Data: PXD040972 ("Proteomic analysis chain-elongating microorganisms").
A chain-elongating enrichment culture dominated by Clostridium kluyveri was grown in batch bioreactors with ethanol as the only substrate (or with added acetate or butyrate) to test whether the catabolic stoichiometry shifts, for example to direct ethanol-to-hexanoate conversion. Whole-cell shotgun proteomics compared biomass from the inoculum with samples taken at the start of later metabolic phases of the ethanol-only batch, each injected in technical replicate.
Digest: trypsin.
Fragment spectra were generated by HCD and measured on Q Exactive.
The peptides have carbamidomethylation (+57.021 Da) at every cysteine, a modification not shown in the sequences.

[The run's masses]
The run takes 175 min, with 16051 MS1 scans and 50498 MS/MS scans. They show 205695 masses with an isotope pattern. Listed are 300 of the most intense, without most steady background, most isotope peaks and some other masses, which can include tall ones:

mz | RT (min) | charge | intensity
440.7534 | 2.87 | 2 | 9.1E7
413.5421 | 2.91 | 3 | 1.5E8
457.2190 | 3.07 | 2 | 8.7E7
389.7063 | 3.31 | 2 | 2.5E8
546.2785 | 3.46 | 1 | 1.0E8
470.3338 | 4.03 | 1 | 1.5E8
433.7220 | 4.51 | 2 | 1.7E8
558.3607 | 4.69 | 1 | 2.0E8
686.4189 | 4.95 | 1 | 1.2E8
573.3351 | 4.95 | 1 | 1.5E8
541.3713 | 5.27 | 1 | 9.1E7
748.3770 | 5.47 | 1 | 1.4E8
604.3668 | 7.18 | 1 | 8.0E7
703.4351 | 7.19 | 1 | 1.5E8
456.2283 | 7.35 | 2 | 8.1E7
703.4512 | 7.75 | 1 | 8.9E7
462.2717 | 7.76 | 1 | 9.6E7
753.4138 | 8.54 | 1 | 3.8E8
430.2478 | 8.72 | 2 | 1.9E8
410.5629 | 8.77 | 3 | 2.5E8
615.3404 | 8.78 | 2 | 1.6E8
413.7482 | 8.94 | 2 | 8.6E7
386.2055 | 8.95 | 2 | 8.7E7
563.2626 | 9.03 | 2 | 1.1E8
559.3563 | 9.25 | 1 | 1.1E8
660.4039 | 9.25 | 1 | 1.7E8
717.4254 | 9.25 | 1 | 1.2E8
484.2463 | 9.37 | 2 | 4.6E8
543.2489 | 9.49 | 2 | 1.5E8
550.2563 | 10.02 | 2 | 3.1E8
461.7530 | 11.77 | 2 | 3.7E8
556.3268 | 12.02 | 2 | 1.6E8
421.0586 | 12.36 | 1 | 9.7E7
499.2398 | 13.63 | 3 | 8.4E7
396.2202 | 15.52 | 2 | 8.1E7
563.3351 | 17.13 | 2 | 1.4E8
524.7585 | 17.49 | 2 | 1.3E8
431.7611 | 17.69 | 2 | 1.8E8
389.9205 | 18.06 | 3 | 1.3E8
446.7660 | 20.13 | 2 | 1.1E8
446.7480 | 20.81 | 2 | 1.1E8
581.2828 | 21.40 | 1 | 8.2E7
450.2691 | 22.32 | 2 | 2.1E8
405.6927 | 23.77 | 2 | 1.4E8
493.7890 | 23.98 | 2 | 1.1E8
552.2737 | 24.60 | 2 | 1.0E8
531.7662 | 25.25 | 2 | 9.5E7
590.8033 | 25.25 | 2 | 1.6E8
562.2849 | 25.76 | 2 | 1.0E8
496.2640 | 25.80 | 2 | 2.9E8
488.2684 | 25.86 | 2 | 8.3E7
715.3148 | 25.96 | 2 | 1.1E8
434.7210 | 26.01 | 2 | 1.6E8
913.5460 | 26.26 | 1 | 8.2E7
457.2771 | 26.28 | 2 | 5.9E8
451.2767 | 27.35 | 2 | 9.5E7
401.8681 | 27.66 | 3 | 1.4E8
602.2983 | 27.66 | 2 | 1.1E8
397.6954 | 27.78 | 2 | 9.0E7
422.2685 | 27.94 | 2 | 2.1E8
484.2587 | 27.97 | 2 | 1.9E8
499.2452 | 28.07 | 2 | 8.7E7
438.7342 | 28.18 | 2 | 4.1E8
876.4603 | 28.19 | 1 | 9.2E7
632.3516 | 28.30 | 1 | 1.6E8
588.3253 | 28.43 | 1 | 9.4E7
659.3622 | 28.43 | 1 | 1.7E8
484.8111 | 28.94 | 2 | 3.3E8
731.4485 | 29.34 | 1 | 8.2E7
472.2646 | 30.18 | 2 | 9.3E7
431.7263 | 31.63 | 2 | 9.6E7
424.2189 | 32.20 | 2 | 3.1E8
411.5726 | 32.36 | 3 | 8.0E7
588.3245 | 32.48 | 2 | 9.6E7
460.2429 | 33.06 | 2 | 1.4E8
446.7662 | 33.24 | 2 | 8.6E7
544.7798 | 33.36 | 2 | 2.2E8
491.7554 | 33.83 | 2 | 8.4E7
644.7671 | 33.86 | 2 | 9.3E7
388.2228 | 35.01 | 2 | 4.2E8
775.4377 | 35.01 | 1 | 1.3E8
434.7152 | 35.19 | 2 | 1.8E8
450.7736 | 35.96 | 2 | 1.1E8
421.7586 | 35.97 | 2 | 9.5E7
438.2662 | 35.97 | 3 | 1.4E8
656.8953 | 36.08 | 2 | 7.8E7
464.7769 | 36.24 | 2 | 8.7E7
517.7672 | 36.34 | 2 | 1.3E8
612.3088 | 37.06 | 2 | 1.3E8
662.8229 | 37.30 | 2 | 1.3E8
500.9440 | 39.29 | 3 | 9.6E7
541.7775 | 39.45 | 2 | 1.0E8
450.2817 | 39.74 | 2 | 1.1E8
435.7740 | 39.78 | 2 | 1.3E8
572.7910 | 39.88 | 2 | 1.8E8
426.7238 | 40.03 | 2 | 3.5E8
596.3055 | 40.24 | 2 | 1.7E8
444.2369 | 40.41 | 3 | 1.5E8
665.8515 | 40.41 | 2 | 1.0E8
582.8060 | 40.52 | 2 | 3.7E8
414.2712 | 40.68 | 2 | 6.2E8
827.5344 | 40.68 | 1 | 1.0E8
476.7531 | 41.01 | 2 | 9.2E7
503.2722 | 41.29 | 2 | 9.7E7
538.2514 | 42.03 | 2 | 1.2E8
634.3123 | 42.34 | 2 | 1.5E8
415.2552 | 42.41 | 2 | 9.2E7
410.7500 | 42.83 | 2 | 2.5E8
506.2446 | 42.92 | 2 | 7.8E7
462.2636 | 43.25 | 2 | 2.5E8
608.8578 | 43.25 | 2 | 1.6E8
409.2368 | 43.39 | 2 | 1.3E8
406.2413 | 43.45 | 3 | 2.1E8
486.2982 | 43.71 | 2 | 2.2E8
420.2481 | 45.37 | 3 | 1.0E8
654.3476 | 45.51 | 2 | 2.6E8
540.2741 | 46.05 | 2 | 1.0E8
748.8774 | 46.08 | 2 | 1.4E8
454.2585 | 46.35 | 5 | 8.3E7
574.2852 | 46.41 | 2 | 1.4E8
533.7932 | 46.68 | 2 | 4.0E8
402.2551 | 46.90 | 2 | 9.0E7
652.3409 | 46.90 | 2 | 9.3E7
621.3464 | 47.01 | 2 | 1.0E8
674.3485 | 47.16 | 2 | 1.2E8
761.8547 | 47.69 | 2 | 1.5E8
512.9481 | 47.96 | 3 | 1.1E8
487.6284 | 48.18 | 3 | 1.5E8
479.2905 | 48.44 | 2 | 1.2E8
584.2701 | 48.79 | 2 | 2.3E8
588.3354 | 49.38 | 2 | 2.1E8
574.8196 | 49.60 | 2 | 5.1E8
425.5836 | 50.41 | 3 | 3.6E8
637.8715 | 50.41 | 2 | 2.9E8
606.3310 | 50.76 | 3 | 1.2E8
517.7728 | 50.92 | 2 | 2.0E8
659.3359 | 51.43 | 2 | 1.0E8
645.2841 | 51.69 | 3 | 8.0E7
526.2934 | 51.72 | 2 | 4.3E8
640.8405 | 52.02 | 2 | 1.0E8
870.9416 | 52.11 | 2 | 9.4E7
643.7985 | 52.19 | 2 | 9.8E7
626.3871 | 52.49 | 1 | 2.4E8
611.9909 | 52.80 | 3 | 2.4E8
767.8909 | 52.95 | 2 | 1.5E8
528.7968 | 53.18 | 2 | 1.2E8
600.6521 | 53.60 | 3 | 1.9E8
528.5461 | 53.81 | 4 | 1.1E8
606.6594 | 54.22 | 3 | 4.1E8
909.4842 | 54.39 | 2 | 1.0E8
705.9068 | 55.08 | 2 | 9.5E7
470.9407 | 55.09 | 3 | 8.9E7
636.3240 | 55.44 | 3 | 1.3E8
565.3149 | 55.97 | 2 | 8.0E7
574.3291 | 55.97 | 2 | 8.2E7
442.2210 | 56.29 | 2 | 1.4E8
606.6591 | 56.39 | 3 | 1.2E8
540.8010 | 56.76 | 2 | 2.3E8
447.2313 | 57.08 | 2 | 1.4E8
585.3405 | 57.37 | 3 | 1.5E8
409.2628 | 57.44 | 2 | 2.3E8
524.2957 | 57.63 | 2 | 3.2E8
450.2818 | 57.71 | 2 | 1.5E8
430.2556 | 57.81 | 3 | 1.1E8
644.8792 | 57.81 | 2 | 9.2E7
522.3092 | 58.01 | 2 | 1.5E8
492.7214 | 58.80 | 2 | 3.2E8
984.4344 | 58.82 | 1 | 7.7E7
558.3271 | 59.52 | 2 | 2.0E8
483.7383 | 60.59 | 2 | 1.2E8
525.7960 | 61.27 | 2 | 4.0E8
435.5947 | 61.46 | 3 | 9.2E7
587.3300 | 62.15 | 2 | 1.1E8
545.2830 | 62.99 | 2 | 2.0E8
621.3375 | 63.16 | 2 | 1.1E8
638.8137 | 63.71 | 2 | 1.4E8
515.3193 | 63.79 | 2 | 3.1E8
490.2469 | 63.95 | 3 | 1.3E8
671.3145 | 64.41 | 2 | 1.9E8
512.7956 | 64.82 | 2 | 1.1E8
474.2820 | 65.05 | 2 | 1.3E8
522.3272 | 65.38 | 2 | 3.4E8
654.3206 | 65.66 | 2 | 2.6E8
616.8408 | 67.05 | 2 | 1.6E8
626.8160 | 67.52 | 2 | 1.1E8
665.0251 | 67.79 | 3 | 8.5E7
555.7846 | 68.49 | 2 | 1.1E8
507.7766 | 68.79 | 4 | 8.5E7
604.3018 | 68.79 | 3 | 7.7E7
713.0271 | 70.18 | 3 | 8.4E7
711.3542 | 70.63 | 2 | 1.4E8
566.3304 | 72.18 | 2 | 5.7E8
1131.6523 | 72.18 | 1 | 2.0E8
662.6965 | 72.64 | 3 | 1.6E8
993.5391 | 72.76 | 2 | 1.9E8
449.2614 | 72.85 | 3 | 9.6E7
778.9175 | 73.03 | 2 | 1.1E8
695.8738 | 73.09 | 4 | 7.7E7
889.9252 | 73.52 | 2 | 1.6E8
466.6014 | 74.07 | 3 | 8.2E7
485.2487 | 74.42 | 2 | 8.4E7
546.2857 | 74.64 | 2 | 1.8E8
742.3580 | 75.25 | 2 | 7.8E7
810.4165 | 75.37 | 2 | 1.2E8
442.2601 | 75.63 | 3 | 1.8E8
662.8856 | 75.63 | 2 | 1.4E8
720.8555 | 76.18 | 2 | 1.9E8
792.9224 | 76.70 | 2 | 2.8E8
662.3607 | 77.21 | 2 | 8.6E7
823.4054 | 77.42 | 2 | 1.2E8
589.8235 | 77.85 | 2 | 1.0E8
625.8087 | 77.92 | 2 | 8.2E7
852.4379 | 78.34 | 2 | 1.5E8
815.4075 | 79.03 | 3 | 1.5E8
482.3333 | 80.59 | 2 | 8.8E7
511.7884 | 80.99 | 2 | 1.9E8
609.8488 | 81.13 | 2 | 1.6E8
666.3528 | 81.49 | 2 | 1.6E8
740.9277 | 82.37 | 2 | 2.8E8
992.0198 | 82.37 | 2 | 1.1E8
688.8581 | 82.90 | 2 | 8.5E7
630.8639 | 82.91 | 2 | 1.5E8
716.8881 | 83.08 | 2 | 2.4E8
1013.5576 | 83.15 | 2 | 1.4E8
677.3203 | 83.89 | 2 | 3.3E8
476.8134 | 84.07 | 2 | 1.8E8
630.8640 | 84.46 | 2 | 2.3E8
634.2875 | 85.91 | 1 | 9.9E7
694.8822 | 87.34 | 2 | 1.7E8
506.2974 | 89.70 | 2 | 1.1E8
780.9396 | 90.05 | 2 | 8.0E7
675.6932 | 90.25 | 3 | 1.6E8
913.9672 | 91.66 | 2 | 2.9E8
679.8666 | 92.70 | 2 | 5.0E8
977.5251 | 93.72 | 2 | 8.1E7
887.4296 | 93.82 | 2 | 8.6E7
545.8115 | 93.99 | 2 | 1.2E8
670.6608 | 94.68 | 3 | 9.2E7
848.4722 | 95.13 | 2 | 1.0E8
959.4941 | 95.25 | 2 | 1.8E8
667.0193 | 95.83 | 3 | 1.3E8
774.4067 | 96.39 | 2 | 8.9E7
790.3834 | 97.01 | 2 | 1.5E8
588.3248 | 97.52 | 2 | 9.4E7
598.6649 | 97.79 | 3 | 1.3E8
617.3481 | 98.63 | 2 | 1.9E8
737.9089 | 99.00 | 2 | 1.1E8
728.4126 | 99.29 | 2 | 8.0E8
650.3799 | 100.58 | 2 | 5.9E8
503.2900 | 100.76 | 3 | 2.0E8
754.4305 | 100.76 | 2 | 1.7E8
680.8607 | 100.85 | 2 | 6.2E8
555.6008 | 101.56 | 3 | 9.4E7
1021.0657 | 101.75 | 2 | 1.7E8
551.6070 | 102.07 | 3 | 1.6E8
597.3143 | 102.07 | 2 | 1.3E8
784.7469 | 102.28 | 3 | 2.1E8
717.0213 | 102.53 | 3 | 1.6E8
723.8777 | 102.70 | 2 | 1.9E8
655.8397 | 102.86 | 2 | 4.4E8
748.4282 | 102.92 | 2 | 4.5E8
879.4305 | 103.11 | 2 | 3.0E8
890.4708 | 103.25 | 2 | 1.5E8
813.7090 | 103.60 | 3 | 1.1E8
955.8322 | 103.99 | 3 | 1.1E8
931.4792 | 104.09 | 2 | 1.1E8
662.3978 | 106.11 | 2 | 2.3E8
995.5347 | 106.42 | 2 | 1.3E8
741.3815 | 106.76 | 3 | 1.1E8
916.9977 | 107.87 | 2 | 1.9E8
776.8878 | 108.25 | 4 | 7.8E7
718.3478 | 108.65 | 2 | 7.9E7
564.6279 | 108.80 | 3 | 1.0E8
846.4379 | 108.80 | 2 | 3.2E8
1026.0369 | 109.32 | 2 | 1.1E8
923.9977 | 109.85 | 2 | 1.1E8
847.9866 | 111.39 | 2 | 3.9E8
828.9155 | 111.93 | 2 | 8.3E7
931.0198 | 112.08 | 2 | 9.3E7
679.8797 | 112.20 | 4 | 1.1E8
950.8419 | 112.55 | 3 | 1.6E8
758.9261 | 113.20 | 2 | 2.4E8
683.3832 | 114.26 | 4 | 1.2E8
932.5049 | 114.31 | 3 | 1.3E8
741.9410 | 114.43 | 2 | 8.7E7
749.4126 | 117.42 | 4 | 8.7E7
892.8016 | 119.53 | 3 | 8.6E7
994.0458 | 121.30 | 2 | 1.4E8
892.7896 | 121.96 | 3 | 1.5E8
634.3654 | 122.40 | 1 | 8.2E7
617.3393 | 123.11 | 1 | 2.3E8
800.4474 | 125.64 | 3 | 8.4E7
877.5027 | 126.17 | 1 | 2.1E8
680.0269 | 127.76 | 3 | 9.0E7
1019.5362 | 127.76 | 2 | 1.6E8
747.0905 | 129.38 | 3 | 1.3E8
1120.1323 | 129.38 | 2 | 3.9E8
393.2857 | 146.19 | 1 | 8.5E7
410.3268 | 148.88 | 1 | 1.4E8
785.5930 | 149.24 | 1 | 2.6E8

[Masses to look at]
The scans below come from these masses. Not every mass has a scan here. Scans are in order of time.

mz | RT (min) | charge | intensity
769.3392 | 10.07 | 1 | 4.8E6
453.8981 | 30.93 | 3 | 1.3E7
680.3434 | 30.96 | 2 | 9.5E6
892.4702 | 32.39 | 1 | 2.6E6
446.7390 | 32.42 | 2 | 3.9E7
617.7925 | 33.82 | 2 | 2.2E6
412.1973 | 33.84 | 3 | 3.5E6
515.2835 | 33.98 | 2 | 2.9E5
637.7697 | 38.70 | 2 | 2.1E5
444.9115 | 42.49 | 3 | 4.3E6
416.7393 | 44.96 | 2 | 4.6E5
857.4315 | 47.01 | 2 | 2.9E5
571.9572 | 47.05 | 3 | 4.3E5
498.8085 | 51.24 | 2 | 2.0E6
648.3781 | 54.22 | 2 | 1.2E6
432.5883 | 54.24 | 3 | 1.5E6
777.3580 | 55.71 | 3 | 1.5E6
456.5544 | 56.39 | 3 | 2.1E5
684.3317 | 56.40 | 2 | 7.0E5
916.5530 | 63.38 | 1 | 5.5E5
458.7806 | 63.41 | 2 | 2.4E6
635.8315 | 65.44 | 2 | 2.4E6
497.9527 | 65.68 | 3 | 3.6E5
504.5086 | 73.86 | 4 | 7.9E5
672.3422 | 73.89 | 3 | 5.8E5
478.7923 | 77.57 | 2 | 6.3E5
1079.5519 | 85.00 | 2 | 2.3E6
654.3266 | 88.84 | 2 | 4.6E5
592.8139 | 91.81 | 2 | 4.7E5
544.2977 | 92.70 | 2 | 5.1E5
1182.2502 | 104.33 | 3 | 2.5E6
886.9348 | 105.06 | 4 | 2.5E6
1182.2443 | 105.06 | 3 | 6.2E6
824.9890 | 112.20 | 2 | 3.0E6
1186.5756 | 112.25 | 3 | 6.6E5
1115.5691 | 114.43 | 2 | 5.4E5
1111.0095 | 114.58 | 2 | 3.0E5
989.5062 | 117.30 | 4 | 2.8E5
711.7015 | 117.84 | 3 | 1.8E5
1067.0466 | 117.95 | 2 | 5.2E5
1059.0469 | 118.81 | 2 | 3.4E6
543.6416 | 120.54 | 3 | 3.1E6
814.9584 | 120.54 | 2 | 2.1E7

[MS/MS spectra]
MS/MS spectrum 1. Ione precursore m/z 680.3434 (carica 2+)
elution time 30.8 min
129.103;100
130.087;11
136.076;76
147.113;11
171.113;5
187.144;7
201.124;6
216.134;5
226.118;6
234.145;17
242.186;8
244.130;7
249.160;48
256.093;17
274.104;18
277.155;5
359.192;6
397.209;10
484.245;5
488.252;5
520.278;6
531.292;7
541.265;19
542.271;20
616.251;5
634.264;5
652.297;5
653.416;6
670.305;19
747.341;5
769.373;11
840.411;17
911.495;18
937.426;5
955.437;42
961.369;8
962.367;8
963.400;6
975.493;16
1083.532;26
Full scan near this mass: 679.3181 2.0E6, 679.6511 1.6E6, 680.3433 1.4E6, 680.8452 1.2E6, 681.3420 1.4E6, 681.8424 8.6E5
Explained peaks: 147.113 = y1 +K | 234.145 = y2 +S | 397.209 = y3 +Y | 484.245 = y4 +S | 541.265 = y5 +G | 670.305 = y6 +E | 769.373 = y7 +V | 840.411 = y8 +A | 955.437 = y9 +D | 1083.532 = y10 +K | 542.271 = y10++ | 277.155 = b2 +YL | 520.278 = b4 +KD | 129.103 = y1-H2O | 130.087 = y1-NH3 | 216.134 = y2-H2O | 652.297 = y6-H2O | 937.426 = y9-H2O | 249.160 = a2 | 171.113 = int AV | 242.186 = int LK | 244.130 = int KD | 256.093 = int EGS-H2O | 274.104 = int EGS | 136.076 = immonium Y
Assignment: YLKDAVEGSYSK 0.99

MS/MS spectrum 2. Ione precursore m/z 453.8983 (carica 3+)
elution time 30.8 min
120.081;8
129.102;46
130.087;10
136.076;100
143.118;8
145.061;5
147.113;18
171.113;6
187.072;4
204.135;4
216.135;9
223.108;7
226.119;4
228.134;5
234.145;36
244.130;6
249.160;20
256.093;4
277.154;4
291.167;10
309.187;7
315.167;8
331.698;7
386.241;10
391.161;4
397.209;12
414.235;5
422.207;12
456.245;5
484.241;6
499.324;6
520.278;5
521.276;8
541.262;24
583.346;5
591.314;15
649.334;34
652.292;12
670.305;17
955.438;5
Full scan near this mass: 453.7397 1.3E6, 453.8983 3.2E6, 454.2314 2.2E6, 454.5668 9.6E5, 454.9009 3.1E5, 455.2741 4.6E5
The same neutral mass as scan 1, at another charge and at about the same time. Shared peaks include scan 1's b4, y1, y2, y3, y4, y5, y6 and y9.
Explained peaks: 147.113 = y1 +K | 234.145 = y2 +S | 397.209 = y3 +Y | 484.241 = y4 +S | 541.262 = y5 +G | 670.305 = y6 +E | 955.438 = y9 +DAV | 277.154 = b2 +YL | 520.278 = b4 +KD | 591.314 = b5 +A | 129.102 = y1-H2O | 130.087 = y1-NH3 | 216.135 = y2-H2O | 652.292 = y6-H2O | 249.160 = a2 | 143.118 = int AV-CO | 145.061 = int GS | 171.113 = int AV | 187.072 = int DA | 244.130 = int KD | 315.167 = int KDA | 414.235 = int KDAV | 136.076 = immonium Y
Assignment: YLKDAVEGSYSK 0.99

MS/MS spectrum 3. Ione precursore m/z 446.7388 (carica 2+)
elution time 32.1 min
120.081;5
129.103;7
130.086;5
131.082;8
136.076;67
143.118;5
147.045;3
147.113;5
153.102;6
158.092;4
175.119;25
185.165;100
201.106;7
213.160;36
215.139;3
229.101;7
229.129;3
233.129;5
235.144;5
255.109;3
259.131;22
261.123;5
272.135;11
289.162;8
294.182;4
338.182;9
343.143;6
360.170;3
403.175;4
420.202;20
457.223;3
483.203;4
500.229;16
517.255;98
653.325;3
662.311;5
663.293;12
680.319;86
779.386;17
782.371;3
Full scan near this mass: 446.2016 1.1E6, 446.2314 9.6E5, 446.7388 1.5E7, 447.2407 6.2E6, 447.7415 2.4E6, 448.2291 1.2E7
Explained peaks: 175.119 = y1 +R | 289.162 = y2 +N | 420.202 = y3 +M | 517.255 = y4 +P | 259.131 = y4++ | 680.319 = y5 +Y | 779.386 = y6 +V | 213.160 = b2 +IV | 158.092 = y1-NH3 | 272.135 = y2-NH3 | 403.175 = y3-NH3 | 500.229 = y4-NH3 | 663.293 = y5-NH3 | 185.165 = a2 | 201.106 = int PM-CO | 229.101 = int PM | 233.129 = int YP-CO | 261.123 = int YP | 343.143 = int PMN | 136.076 = immonium Y
Assignment: IVYPMNR 0.99

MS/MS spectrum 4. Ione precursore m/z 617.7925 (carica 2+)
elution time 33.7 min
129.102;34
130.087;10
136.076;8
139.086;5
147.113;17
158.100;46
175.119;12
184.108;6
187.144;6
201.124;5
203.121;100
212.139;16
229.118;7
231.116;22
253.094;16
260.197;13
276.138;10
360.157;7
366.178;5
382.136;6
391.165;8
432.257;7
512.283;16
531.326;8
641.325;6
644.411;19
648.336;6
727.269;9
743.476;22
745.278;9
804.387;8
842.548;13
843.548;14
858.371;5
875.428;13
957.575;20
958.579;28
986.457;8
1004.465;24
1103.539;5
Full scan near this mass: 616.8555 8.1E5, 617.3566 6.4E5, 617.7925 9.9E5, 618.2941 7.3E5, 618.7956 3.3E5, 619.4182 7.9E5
Explained peaks: 147.113 = y1 +K | 260.197 = y2 +L | 512.283 = y4 +HD | 641.325 = y5 +E | 804.387 = y6 +Y | 875.428 = y7 +A | 1004.465 = y8 +E | 1103.539 = y9 +V | 231.116 = b2 +MV | 360.157 = b3 +E | 129.102 = y1-H2O | 130.087 = y1-NH3 | 986.457 = y8-H2O | 203.121 = a2 | 201.124 = int VE-CO | 229.118 = int VE | 253.094 = int HD | 366.178 = int HDL | 382.136 = int EHD | 136.076 = immonium Y
Assignment: MVEAYEHDLK 0.99

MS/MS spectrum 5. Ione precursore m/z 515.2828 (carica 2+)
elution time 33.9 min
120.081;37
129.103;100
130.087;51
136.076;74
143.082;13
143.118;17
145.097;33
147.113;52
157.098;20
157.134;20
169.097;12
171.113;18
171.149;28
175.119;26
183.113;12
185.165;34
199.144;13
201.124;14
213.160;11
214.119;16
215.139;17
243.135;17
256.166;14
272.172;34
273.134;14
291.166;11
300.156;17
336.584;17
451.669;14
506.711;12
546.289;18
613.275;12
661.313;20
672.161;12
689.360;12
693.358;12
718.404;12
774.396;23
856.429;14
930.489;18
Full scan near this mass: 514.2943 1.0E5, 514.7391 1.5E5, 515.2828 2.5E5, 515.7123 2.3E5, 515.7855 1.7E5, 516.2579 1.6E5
Explained peaks: 147.113 = y1 +K | 546.289 = y5 | 661.313 = y6 +D | 774.396 = y7 +I | 930.489 = y9 +GV | 157.098 = b2 +VG | 256.166 = b3 +V | 130.087 = y1-NH3 | 856.429 = y8-NH3 | 129.103 = a2 | 300.156 = int IDA
Assignment: VGVIDANVDK 0.99

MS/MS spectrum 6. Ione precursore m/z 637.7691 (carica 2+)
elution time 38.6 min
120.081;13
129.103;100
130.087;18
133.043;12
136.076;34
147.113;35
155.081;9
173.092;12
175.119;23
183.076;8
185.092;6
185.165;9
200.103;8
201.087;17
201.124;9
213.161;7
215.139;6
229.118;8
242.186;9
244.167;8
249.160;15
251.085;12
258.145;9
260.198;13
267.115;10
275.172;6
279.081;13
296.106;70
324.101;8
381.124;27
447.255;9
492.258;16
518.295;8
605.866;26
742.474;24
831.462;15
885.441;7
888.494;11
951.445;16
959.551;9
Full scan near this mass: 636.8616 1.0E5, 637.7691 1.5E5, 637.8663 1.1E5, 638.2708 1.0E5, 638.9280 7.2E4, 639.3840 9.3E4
Explained peaks: 147.113 = y1 +K | 275.172 = y2 +Q | 447.255 = y4 +TA | 518.295 = y5 +A | 951.445 = y9 | 324.101 = b2 +CY | 381.124 = b3 +G | 129.103 = y1-H2O | 130.087 = y1-NH3 | 258.145 = y2-NH3 | 133.043 = a1 | 296.106 = a2 | 136.076 = immonium Y
Assignment: CYGMNMATAQK 0.99

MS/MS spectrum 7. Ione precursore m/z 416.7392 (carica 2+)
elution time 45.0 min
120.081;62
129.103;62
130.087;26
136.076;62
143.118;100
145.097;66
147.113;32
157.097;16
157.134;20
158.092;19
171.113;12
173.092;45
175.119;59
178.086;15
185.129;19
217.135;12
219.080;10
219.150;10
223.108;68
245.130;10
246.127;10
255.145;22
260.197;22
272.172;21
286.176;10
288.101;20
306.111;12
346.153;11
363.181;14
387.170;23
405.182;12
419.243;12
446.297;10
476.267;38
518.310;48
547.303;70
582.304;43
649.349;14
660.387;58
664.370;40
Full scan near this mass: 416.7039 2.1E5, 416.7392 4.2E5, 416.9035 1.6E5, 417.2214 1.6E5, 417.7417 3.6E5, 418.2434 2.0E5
Explained peaks: 175.119 = y1 +R | 363.181 = y3 +MG | 476.267 = y4 +L | 547.303 = y5 +A | 660.387 = y6 +L | 173.092 = b2 +TA | 286.176 = b3 +L | 158.092 = y1-NH3 | 346.153 = y3-NH3 | 145.097 = a2
Assignment: TALALMGR 0.98

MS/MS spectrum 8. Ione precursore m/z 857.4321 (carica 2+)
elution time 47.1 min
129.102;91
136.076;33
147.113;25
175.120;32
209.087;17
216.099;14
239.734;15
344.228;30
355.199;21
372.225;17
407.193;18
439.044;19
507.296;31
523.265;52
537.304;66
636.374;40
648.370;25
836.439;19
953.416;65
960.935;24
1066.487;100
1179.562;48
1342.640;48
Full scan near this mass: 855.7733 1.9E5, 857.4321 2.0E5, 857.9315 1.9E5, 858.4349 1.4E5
Explained peaks: 175.120 = y1 +R | 523.265 = y4 +AYN | 953.416 = y8 | 1066.487 = y9 +L | 1179.562 = y10 +I | 1342.640 = y11 +Y | 372.225 = b4 | 648.370 = b6 +YI | 355.199 = b4-NH3 | 344.228 = a4 | 407.193 = int SGVY | 136.076 = immonium Y
Assignment: KSGVYILNNSDAYNR 0.90

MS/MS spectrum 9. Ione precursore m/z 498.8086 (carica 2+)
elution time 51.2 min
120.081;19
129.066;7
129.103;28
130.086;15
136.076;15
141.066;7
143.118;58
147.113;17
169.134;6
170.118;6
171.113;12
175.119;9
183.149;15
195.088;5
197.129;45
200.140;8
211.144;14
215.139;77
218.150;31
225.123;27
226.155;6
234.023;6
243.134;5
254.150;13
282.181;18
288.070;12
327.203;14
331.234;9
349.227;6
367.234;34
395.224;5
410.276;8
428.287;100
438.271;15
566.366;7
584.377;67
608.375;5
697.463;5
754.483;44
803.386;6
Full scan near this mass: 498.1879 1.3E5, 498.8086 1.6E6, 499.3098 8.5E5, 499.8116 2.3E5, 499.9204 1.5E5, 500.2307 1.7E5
Explained peaks: 147.113 = y1 +K | 331.234 = y3 +AL | 226.155 = b2 +KP | 327.203 = b3 +T | 129.103 = y1-H2O | 130.086 = y1-NH3
Assignment: KPTPLEALK 0.25 / something unlisted 0.75

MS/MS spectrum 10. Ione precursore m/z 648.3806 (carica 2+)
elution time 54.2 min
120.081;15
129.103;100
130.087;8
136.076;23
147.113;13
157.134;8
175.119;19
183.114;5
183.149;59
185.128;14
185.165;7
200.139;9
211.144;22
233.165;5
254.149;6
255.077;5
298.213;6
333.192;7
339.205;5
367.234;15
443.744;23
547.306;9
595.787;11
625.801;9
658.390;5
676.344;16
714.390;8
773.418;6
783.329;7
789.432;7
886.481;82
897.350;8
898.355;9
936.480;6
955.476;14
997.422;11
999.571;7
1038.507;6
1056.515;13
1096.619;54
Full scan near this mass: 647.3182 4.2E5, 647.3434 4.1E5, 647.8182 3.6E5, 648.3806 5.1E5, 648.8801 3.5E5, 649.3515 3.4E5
Explained peaks: 175.119 = y1 +R | 547.306 = y4 +CIV | 676.344 = y5 +E | 789.432 = y6 +I | 886.481 = y7 +P | 443.744 = y7++ | 999.571 = y8 +L | 1096.619 = y9 +P | 200.139 = b2 +AK | 183.114 = b2-NH3
Assignment: AKPLPIECIVR 0.99

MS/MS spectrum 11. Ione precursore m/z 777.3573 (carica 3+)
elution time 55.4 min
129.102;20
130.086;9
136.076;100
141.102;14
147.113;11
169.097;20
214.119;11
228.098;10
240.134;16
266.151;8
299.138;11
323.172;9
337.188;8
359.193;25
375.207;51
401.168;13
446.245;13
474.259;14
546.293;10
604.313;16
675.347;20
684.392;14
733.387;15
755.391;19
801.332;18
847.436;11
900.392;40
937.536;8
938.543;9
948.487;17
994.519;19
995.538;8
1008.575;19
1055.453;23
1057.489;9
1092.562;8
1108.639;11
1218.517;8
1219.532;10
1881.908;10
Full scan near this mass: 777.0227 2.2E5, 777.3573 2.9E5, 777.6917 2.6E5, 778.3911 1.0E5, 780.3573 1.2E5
Explained peaks: 147.113 = y1 +K | 375.207 = y3 +PM | 446.245 = y4 +A | 604.313 = y6 +GT | 675.347 = y7 +A | 847.436 = y9 +AT | 948.487 = y10 +T | 1055.453 = b10 | 1218.517 = b11 +Y | 129.102 = y1-H2O | 130.086 = y1-NH3 | 141.102 = int AP-CO | 169.097 = int AP | 136.076 = immonium Y
Assignment: YGENPHQSAAYYTATAGTAPMK picked at isotope +1 0.90

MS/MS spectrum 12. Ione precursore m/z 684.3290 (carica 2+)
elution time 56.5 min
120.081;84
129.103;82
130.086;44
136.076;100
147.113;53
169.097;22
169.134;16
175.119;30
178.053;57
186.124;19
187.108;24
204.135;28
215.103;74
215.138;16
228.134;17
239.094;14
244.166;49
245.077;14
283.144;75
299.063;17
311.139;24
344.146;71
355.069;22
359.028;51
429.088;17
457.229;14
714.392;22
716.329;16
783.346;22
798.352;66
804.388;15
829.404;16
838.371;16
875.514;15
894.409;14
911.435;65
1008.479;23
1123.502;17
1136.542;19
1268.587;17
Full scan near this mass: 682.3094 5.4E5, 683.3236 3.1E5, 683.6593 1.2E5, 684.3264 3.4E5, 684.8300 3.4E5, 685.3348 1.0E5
Explained peaks: 147.113 = y1 +K | 244.166 = y2 +P | 716.329 = y6 | 829.404 = y7 +L | 311.139 = b2 +FY | 129.103 = y1-H2O | 130.086 = y1-NH3 | 911.435 = y8-NH3 | 283.144 = a2 | 120.081 = immonium F | 136.076 = immonium Y
Assignment: FYEVLNENDPK 0.98

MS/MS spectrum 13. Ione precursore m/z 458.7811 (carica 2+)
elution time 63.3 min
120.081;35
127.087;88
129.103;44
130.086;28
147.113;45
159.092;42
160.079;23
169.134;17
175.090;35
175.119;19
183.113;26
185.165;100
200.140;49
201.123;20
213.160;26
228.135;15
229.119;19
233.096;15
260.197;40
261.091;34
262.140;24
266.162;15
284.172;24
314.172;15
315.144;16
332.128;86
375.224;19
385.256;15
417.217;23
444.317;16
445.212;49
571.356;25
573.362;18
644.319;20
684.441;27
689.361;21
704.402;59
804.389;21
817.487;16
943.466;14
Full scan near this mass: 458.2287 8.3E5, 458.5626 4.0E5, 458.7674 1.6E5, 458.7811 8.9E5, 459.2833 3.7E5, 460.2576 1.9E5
Explained peaks: 147.113 = y1 +K | 260.197 = y2 +I | 444.317 = y4 +AI | 573.362 = y5 +E | 704.402 = y6 +M | 817.487 = y7 +L | 213.160 = b2 +VL | 129.103 = y1-H2O | 130.086 = y1-NH3 | 185.165 = a2 | 314.172 = int EAI | 332.128 = int MEA | 445.212 = int LMEA
Assignment: VLMEAIIK 0.99

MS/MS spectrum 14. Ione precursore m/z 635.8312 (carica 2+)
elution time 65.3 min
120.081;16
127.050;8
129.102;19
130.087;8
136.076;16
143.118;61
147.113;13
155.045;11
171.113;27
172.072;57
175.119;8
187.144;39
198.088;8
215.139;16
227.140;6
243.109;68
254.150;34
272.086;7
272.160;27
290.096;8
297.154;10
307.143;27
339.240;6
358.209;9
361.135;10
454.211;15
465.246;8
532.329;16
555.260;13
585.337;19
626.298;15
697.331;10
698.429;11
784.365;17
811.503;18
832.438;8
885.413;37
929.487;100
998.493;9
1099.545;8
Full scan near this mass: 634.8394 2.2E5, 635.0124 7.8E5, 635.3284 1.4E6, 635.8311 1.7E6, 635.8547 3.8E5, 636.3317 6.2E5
Explained peaks: 147.113 = y1 +K | 307.143 = y2 +C | 454.211 = y3 +F | 555.260 = y4 +T | 626.298 = y5 +A | 697.331 = y6 +A | 784.365 = y7 +S | 885.413 = y8 +T | 998.493 = y9 +I | 1099.545 = y10 +T | 171.113 = b2 +GI | 272.160 = b3 +T | 129.102 = y1-H2O | 130.087 = y1-NH3 | 254.150 = b3-H2O | 143.118 = a2 | 187.144 = int IT-CO | 215.139 = int IT | 120.081 = immonium F
Assignment: GITITSAATFCK picked at isotope +1 0.99

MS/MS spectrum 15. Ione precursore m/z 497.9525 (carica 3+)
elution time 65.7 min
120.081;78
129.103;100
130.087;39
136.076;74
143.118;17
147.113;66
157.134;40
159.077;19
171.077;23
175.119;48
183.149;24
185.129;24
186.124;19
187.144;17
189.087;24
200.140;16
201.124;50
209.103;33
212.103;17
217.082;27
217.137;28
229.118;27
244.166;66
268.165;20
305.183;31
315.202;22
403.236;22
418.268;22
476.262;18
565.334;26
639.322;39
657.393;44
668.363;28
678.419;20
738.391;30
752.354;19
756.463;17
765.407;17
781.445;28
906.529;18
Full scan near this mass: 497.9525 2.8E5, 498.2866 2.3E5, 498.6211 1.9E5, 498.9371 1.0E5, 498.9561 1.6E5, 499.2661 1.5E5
Explained peaks: 147.113 = y1 +K | 305.183 = y3 +GT | 418.268 = y4 +I | 565.334 = y5 +F | 678.419 = y6 +L | 906.529 = y8 +DI | 185.129 = b2 +IA | 129.103 = y1-H2O | 130.087 = y1-NH3 | 201.124 = y4-NH3++ | 157.134 = a2 | 244.166 = a3 | 120.081 = immonium F
Assignment: IASEGKDILFIGTK 0.99

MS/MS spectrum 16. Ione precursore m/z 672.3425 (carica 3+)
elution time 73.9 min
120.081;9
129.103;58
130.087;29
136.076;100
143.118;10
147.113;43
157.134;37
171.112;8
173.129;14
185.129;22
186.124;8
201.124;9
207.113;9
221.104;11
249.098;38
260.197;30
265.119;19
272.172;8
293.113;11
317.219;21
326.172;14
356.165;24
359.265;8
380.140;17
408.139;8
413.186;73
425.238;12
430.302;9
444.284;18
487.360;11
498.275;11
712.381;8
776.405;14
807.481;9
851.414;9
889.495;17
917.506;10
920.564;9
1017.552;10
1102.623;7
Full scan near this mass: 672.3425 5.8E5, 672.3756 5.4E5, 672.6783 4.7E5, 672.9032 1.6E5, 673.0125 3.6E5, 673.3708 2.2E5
Explained peaks: 147.113 = y1 +K | 260.197 = y2 +I | 359.265 = y3 +V | 487.360 = y4 +K | 917.506 = y7 +WED | 1102.623 = y9 +GK | 712.381 = y12++ +TGY | 185.129 = b2 +LA | 129.103 = y1-H2O | 130.087 = y1-NH3 | 157.134 = a2 | 408.139 = int YED | 136.076 = immonium Y
Assignment: LAYEDTGYGKWEDKVIK 0.99

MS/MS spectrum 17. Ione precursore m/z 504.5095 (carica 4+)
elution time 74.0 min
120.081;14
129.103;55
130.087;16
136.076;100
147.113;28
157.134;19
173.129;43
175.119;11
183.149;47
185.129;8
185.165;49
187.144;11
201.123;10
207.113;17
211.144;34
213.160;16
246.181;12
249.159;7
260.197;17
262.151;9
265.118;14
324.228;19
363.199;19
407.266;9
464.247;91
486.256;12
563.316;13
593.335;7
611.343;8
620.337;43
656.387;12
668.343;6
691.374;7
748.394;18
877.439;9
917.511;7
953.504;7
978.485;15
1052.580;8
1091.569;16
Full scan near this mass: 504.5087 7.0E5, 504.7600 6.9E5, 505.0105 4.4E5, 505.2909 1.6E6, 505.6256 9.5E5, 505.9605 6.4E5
Same neutral mass as scan 16, in a different charge state and at about the same time. Shared peaks include scan 16's b2, y1, y2 and y7.
Explained peaks: 147.113 = y1 +K | 260.197 = y2 +I | 917.511 = y7 | 185.129 = b2 +LA | 129.103 = y1-H2O | 130.087 = y1-NH3 | 157.134 = a2 | 136.076 = immonium Y
Assignment: LAYEDTGYGKWEDKVIK 0.90

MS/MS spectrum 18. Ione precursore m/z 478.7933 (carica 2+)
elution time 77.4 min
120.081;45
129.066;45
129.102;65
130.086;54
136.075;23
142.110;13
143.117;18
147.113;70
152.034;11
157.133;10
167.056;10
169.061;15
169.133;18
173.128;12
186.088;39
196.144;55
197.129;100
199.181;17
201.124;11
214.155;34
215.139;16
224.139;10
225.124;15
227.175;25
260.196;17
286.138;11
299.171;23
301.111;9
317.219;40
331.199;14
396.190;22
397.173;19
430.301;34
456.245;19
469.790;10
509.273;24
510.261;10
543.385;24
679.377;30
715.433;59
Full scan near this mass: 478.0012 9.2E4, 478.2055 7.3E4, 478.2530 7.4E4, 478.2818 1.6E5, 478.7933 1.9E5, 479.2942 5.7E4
Explained peaks: 147.113 = y1 +K | 260.196 = y2 +I | 317.219 = y3 +G | 430.301 = y4 +L | 543.385 = y5 +I | 715.433 = y7 +GD | 299.171 = b3 +QIG | 129.102 = y1-H2O | 130.086 = y1-NH3 | 224.139 = b2-H2O | 225.124 = b2-NH3 | 396.190 = b4-H2O | 397.173 = b4-NH3 | 509.273 = b5-H2O | 679.377 = b7-H2O | 214.155 = a2 | 469.790 = precursor-H2O++ | 199.181 = int IL-CO | 227.175 = int IL | 286.138 = int IGD
Assignment: QIGDILGIK 0.99

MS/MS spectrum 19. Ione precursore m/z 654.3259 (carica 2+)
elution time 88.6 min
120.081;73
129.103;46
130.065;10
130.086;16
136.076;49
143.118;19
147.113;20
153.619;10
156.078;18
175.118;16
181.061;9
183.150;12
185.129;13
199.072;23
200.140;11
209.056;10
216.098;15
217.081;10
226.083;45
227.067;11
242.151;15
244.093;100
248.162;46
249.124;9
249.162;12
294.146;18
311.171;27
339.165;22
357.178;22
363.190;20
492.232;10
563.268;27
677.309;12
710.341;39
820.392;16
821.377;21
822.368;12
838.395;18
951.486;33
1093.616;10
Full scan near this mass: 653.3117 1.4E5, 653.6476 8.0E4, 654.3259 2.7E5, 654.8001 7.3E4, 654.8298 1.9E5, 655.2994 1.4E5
Explained peaks: 147.113 = y1 +K | 248.162 = y2 +T | 363.190 = y3 +D | 492.232 = y4 +E | 563.268 = y5 +A | 710.341 = y6 +F | 838.395 = y7 +Q | 951.486 = y8 +I | 244.093 = b2 +EN | 357.178 = b3 +I | 129.103 = y1-H2O | 130.086 = y1-NH3 | 820.392 = y7-H2O | 821.377 = y7-NH3 | 226.083 = b2-H2O | 227.067 = b2-NH3 | 339.165 = b3-H2O | 216.098 = a2 | 199.072 = int DT-H2O | 217.081 = int DT | 242.151 = int IQ | 120.081 = immonium F
Assignment: ENIIQFAEDTK 0.99

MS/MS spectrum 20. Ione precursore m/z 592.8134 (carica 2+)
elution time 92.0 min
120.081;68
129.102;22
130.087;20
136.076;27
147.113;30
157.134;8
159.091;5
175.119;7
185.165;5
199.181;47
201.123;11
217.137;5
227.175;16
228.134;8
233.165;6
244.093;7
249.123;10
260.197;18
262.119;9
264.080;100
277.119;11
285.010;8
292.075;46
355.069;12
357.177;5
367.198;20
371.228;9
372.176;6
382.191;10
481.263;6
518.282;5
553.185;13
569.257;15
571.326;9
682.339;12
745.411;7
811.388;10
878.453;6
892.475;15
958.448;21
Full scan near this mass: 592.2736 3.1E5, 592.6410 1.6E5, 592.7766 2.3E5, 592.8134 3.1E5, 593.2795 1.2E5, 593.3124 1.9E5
Explained peaks: 147.113 = y1 +K | 367.198 = y3 +GY | 569.257 = y5 +SD | 682.339 = y6 +L | 811.388 = y7 +E | 958.448 = y8 +F | 227.175 = b2 +LL | 129.102 = y1-H2O | 130.087 = y1-NH3 | 199.181 = a2 | 201.123 = int LS | 249.123 = int FE-CO | 277.119 = int FE | 120.081 = immonium F | 136.076 = immonium Y
Assignment: LLFELSDGYK 0.99

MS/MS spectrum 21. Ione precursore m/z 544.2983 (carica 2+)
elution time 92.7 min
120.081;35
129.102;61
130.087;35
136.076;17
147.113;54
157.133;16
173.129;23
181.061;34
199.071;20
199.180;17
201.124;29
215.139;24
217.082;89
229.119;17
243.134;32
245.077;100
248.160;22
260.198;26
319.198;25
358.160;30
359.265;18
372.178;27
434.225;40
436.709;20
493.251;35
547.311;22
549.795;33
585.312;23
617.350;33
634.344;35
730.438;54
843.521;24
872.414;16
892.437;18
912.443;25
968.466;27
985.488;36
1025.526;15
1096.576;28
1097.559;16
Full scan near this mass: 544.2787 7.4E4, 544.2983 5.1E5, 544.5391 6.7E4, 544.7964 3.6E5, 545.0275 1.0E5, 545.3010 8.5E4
Explained peaks: 147.113 = y1 +K | 260.198 = y2 +L | 359.265 = y3 +V | 617.350 = y5 +EE | 730.438 = y6 +L | 843.521 = y7 +I | 245.077 = b2 +DE | 358.160 = b3 +I | 129.102 = y1-H2O | 130.087 = y1-NH3 | 217.082 = a2 | 372.178 = int LEE
Assignment: DEILEEVLK 0.99

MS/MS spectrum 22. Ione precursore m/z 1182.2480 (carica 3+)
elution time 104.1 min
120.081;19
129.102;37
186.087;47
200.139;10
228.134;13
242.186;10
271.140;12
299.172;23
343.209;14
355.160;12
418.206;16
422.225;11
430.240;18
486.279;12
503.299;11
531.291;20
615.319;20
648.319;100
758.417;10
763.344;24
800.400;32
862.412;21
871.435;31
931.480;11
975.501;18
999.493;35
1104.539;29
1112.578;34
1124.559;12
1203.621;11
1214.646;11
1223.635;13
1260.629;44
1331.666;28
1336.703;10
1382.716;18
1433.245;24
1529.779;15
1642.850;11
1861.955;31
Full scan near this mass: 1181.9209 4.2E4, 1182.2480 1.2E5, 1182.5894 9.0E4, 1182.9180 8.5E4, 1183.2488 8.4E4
Explained peaks: none made
Assignment: unassigned

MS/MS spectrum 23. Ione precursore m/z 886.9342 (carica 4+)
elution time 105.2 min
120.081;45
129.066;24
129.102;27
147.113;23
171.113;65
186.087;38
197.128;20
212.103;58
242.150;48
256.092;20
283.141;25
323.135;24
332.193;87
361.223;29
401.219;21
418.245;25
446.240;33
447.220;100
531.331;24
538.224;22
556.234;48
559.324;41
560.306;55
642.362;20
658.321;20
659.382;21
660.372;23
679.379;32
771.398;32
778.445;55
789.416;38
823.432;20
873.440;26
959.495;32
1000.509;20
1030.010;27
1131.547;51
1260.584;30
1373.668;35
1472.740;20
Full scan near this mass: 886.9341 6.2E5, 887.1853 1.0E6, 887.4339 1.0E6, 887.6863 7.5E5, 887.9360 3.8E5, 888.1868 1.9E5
Explained peaks: 147.113 = y1 +K | 332.193 = y3 +GQ | 447.220 = y4 +N[Deamidated] | 560.306 = y5 +L | 959.495 = y8 +HYV | 1131.547 = y10 +GD | 1260.584 = y11 +E | 1373.668 = y12 +L | 1472.740 = y13 +V | 873.440 = y16++ +TTA | 1030.010 = y19++ +GQQ | 171.113 = b2 +LG | 242.150 = b3 +A | 446.240 = b5 +FG | 559.324 = b6 +L | 660.372 = b7 +T | 789.416 = b8 +E | 1000.509 = b10 +PN | 129.102 = y1-H2O | 642.362 = b7-H2O | 771.398 = b8-H2O | 418.245 = a5 | 531.331 = a6 | 129.066 = int GA | 186.087 = int NA | 212.103 = int PN | 283.141 = int PNA | 556.234 = int PNAGTD | 120.081 = immonium F
Assignment: LGAFGLTEPNAGTDAAGQQTTAVLEGDHYVLN[Deamidated]GQK 0.99

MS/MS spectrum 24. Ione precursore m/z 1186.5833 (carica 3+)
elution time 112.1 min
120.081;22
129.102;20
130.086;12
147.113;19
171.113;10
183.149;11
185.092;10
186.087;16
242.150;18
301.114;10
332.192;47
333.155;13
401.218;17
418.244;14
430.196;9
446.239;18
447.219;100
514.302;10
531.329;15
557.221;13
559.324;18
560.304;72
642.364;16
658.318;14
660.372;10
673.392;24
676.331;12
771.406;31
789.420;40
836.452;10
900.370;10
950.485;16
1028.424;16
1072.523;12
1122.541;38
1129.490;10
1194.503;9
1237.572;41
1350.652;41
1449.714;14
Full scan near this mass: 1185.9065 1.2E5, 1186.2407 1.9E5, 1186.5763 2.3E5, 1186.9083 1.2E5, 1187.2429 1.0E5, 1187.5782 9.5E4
Explained peaks: none made
Assignment: unknown

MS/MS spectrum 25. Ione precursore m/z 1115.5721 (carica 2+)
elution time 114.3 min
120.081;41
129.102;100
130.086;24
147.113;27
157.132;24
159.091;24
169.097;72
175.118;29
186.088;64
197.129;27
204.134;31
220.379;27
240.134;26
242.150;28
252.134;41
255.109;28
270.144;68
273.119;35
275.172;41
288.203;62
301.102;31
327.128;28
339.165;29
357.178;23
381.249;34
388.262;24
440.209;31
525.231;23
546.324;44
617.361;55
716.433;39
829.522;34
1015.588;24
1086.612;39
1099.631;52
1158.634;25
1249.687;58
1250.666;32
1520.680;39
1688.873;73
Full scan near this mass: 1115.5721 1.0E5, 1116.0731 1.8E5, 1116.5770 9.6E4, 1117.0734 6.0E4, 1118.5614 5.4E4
Explained peaks: 147.113 = y1 +K | 204.134 = y2 +G | 275.172 = y3 +A | 388.262 = y4 +L | 546.324 = y6 +SA | 617.361 = y7 +A | 716.433 = y8 +V | 829.522 = y9 +L | 1015.588 = y11 +DA | 1086.612 = y12 +A | 1249.687 = y13 +Y | 1688.873 = y17 | 186.088 = b2 +NA | 273.119 = b3 +S | 129.102 = y1-H2O | 130.086 = y1-NH3 | 255.109 = b3-H2O | 525.231 = b6-NH3 | 169.097 = int PA | 242.150 = int LAG | 252.134 = int PAT-H2O | 270.144 = int PAT | 327.128 = int PDN | 357.178 = int SPAT
Assignment: NASPATPDNLYADALVASALAGK 0.99

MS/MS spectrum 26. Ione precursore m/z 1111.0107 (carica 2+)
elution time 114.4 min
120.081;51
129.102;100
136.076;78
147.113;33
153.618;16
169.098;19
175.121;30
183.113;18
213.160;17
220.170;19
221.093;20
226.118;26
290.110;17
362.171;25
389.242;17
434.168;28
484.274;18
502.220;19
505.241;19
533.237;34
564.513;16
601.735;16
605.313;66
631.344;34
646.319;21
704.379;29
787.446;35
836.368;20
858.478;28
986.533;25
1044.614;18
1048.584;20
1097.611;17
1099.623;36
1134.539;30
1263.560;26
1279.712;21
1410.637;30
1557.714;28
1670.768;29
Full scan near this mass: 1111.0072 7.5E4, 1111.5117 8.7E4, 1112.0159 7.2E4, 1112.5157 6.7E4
Explained peaks: 147.113 = y1 +K | 389.242 = y3 +LE | 605.313 = y5 +SE | 704.379 = y6 +V | 1263.560 = y11 | 1410.637 = y12 +F | 1557.714 = y13 +F | 1670.768 = y14 +L | 129.102 = y1-H2O | 290.110 = b3-H2O | 434.168 = b5-H2O | 533.237 = b6-H2O | 646.319 = b7-H2O | 213.160 = int VL | 221.093 = int GY | 120.081 = immonium F | 136.076 = immonium Y
Assignment: SGYGSVLFFEDEDAVSELEK 0.90

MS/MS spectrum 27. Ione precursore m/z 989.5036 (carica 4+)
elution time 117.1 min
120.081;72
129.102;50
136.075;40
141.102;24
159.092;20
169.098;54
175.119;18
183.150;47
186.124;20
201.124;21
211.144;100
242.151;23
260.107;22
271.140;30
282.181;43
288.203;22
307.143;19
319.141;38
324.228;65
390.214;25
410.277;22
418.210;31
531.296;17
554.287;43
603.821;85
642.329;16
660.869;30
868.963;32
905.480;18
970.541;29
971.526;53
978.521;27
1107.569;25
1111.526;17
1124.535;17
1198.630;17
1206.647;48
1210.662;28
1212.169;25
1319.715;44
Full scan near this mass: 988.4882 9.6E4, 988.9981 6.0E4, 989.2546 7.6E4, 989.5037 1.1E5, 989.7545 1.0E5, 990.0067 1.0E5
Explained peaks: none made
Assignment: not identified

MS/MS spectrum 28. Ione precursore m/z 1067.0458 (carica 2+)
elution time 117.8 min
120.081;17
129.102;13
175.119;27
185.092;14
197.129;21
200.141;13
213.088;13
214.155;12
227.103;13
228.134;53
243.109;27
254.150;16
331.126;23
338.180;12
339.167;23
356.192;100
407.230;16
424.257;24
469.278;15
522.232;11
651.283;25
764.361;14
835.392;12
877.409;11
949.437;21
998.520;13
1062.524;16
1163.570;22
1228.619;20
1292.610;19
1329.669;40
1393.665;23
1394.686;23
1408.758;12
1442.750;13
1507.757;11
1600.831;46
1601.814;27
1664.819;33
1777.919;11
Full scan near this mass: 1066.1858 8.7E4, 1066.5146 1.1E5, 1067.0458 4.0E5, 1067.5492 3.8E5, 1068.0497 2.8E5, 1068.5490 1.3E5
Explained peaks: 175.119 = y1 +R | 522.232 = y4 +M[Oxidation]AE | 651.283 = y5 +E | 764.361 = y6 +I | 835.392 = y7 +A | 949.437 = y8 +N | 1062.524 = y9 +L | 1163.570 = y10 +T | 1292.610 = y11 +E | 1393.665 = y12 +T | 1664.819 = y15 +GTL | 1777.919 = y16 +I | 228.134 = b2 +LN | 356.192 = b3 +Q | 469.278 = b4 +I | 998.520 = y9-CH4SO | 1228.619 = y11-CH4SO | 1329.669 = y12-CH4SO | 1442.750 = y13-CH4SO | 338.180 = b3-H2O | 339.167 = b3-NH3 | 200.141 = a2 | 243.109 = int NQ
Assignment: LNQIGTLTETLNAIEM[Oxidation]AER 0.99

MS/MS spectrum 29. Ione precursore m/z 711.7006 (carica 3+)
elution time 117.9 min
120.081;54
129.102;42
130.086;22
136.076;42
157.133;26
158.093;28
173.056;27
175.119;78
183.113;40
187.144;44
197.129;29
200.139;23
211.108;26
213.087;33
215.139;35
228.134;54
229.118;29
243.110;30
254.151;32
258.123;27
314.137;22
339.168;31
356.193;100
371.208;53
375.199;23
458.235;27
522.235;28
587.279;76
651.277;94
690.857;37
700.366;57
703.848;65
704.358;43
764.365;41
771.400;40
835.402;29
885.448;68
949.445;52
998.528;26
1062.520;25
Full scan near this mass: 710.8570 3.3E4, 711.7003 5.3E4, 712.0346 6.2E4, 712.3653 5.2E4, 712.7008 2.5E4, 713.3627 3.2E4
Same neutral mass as scan 28, at another charge and at about the same time. Recurring here: that scan's b3, y1, y4, y5, y6, y7, y8 and y9.
Explained peaks: 175.119 = y1 +R | 375.199 = y3 +AE | 522.235 = y4 +M[Oxidation] | 651.277 = y5 +E | 764.365 = y6 +I | 835.402 = y7 +A | 949.445 = y8 +N | 1062.520 = y9 +L | 228.134 = b2 +LN | 356.193 = b3 +Q | 158.093 = y1-NH3 | 458.235 = y4-CH4SO | 587.279 = y5-CH4SO | 700.366 = y6-CH4SO | 771.400 = y7-CH4SO | 885.448 = y8-CH4SO | 998.528 = y9-CH4SO | 211.108 = b2-NH3 | 339.168 = b3-NH3 | 200.139 = a2
Assignment: LNQIGTLTETLNAIEM[Oxidation]AER 0.99

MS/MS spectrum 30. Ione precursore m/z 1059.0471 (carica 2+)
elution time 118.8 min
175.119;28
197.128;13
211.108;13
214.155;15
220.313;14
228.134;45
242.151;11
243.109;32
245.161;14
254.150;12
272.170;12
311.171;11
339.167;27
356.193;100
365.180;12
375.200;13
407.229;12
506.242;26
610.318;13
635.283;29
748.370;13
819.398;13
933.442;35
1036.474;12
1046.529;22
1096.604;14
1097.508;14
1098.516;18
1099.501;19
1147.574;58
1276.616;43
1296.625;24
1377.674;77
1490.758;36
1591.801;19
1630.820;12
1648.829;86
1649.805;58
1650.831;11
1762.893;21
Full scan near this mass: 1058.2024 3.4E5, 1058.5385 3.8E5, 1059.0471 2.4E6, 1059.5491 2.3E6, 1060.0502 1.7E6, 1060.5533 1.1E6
Compared with scan 28, this peptide measures about 16.00 Da lighter. The peaks in common include scan 28's b2, b3 and y1. Moved by the same mass: that scan's y4 to 506.242, y5 to 635.283, y6 to 748.370, y7 to 819.398, y8 to 933.442.
Explained peaks: 175.119 = y1 +R | 375.200 = y3 +AE | 506.242 = y4 +M | 635.283 = y5 +E | 748.370 = y6 +I | 819.398 = y7 +A | 933.442 = y8 +N | 1046.529 = y9 +L | 1147.574 = y10 +T | 1276.616 = y11 +E | 1377.674 = y12 +T | 1490.758 = y13 +L | 1591.801 = y14 +T | 1648.829 = y15 +G | 228.134 = b2 +LN | 356.193 = b3 +Q | 1630.820 = y15-H2O | 211.108 = b2-NH3 | 339.167 = b3-NH3 | 610.318 = b6-NH3 | 214.155 = int QI-CO | 242.151 = int QI | 243.109 = int NQ
Assignment: LNQIGTLTETLNAIEMAER 0.99

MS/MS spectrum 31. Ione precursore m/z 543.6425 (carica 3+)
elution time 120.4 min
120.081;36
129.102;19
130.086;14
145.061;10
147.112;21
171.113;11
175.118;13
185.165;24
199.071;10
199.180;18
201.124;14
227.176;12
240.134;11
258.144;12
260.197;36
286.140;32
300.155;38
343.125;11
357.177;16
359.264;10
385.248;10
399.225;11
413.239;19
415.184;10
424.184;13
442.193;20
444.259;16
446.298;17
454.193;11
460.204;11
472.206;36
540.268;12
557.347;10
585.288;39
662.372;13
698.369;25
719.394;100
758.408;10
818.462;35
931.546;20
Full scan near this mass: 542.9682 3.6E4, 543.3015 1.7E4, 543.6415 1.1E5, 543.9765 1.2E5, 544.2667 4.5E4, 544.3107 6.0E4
Explained peaks: 147.112 = y1 +K | 260.197 = y2 +I | 359.264 = y3 +V | 446.298 = y4 +S | 662.372 = y6 +SE | 719.394 = y7 +G | 818.462 = y8 +V | 931.546 = y9 +L | 286.140 = b3 +DGI | 357.177 = b4 +A | 472.206 = b5 +D | 585.288 = b6 +I | 698.369 = b7 +I | 129.102 = y1-H2O | 130.086 = y1-NH3 | 454.193 = b5-H2O | 145.061 = a2 | 258.144 = a3 | 171.113 = int GI | 199.180 = int II-CO | 227.176 = int II | 300.155 = int IAD | 413.239 = int IADI
Assignment: DGIADIILVGSESVIK 0.99

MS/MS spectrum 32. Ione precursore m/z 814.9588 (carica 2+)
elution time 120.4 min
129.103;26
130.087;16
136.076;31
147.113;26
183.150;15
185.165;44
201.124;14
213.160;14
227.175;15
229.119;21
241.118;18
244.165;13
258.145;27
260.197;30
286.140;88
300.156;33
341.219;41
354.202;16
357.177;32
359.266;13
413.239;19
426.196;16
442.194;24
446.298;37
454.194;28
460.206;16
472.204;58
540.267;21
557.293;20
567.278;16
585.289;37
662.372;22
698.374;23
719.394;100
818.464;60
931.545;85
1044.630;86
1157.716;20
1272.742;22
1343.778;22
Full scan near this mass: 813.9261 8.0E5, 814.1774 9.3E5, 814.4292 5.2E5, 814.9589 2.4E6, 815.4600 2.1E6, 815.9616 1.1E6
Same neutral mass as scan 31, in a different charge state and at about the same time. The peaks in common include that scan's y1, y2, y3, y4, y6, y7, y8 and y9.
Explained peaks: 147.113 = y1 +K | 260.197 = y2 +I | 359.266 = y3 +V | 446.298 = y4 +S | 662.372 = y6 +SE | 719.394 = y7 +G | 818.464 = y8 +V | 931.545 = y9 +L | 1044.630 = y10 +I | 1157.716 = y11 +I | 1272.742 = y12 +D | 1343.778 = y13 +A | 286.140 = b3 +DGI | 357.177 = b4 +A | 472.204 = b5 +D | 585.289 = b6 +I | 698.374 = b7 +I | 129.103 = y1-H2O | 130.087 = y1-NH3 | 454.194 = b5-H2O | 567.278 = b6-H2O | 258.145 = a3 | 557.293 = a6 | 185.165 = int LV-CO | 201.124 = int DI-CO | 213.160 = int LV | 227.175 = int II | 229.119 = int DI | 300.156 = int IAD | 413.239 = int IADI
Assignment: DGIADIILVGSESVIK 0.99

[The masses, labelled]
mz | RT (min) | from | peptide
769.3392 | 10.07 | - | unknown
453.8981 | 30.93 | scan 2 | YLKDAVEGSYSK
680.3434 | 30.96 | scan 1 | YLKDAVEGSYSK
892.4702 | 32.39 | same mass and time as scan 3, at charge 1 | IVYPMNR
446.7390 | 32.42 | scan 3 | IVYPMNR
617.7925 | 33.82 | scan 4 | MVEAYEHDLK
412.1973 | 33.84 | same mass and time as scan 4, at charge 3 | MVEAYEHDLK
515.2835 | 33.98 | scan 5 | VGVIDANVDK
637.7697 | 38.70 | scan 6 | CYGMNMATAQK
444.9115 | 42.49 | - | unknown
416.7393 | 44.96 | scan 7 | TALALMGR
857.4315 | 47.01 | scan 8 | KSGVYILNNSDAYNR
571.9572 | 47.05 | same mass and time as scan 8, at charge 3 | KSGVYILNNSDAYNR
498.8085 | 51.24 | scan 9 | KPTPLEALK (only a guess)
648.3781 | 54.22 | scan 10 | AKPLPIECIVR
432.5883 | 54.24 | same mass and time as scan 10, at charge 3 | AKPLPIECIVR
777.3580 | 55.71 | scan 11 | YGENPHQSAAYYTATAGTAPMK picked at isotope +1
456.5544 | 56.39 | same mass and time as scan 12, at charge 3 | FYEVLNENDPK
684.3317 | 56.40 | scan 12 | FYEVLNENDPK
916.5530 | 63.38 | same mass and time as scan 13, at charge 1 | VLMEAIIK
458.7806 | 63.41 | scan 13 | VLMEAIIK
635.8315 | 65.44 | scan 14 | GITITSAATFCK picked at isotope +1
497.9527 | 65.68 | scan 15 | IASEGKDILFIGTK
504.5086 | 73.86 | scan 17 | LAYEDTGYGKWEDKVIK
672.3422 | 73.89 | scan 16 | LAYEDTGYGKWEDKVIK
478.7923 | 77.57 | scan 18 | QIGDILGIK
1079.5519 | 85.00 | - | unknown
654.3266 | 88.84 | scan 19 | ENIIQFAEDTK
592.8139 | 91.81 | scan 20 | LLFELSDGYK
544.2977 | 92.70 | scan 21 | DEILEEVLK
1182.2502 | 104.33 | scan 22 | unknown
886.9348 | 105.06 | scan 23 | LGAFGLTEPNAGTDAAGQQTTAVLEGDHYVLN[Deamidated]GQK
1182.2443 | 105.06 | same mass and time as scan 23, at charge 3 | LGAFGLTEPNAGTDAAGQQTTAVLEGDHYVLN[Deamidated]GQK
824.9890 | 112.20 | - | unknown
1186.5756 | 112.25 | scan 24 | unknown
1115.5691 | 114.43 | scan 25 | NASPATPDNLYADALVASALAGK
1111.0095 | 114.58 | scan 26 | SGYGSVLFFEDEDAVSELEK
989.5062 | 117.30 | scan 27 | unknown
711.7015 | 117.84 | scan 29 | LNQIGTLTETLNAIEM[Oxidation]AER
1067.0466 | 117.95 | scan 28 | LNQIGTLTETLNAIEM[Oxidation]AER
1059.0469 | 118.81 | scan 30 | LNQIGTLTETLNAIEMAER
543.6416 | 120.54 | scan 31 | DGIADIILVGSESVIK
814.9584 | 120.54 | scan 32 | DGIADIILVGSESVIK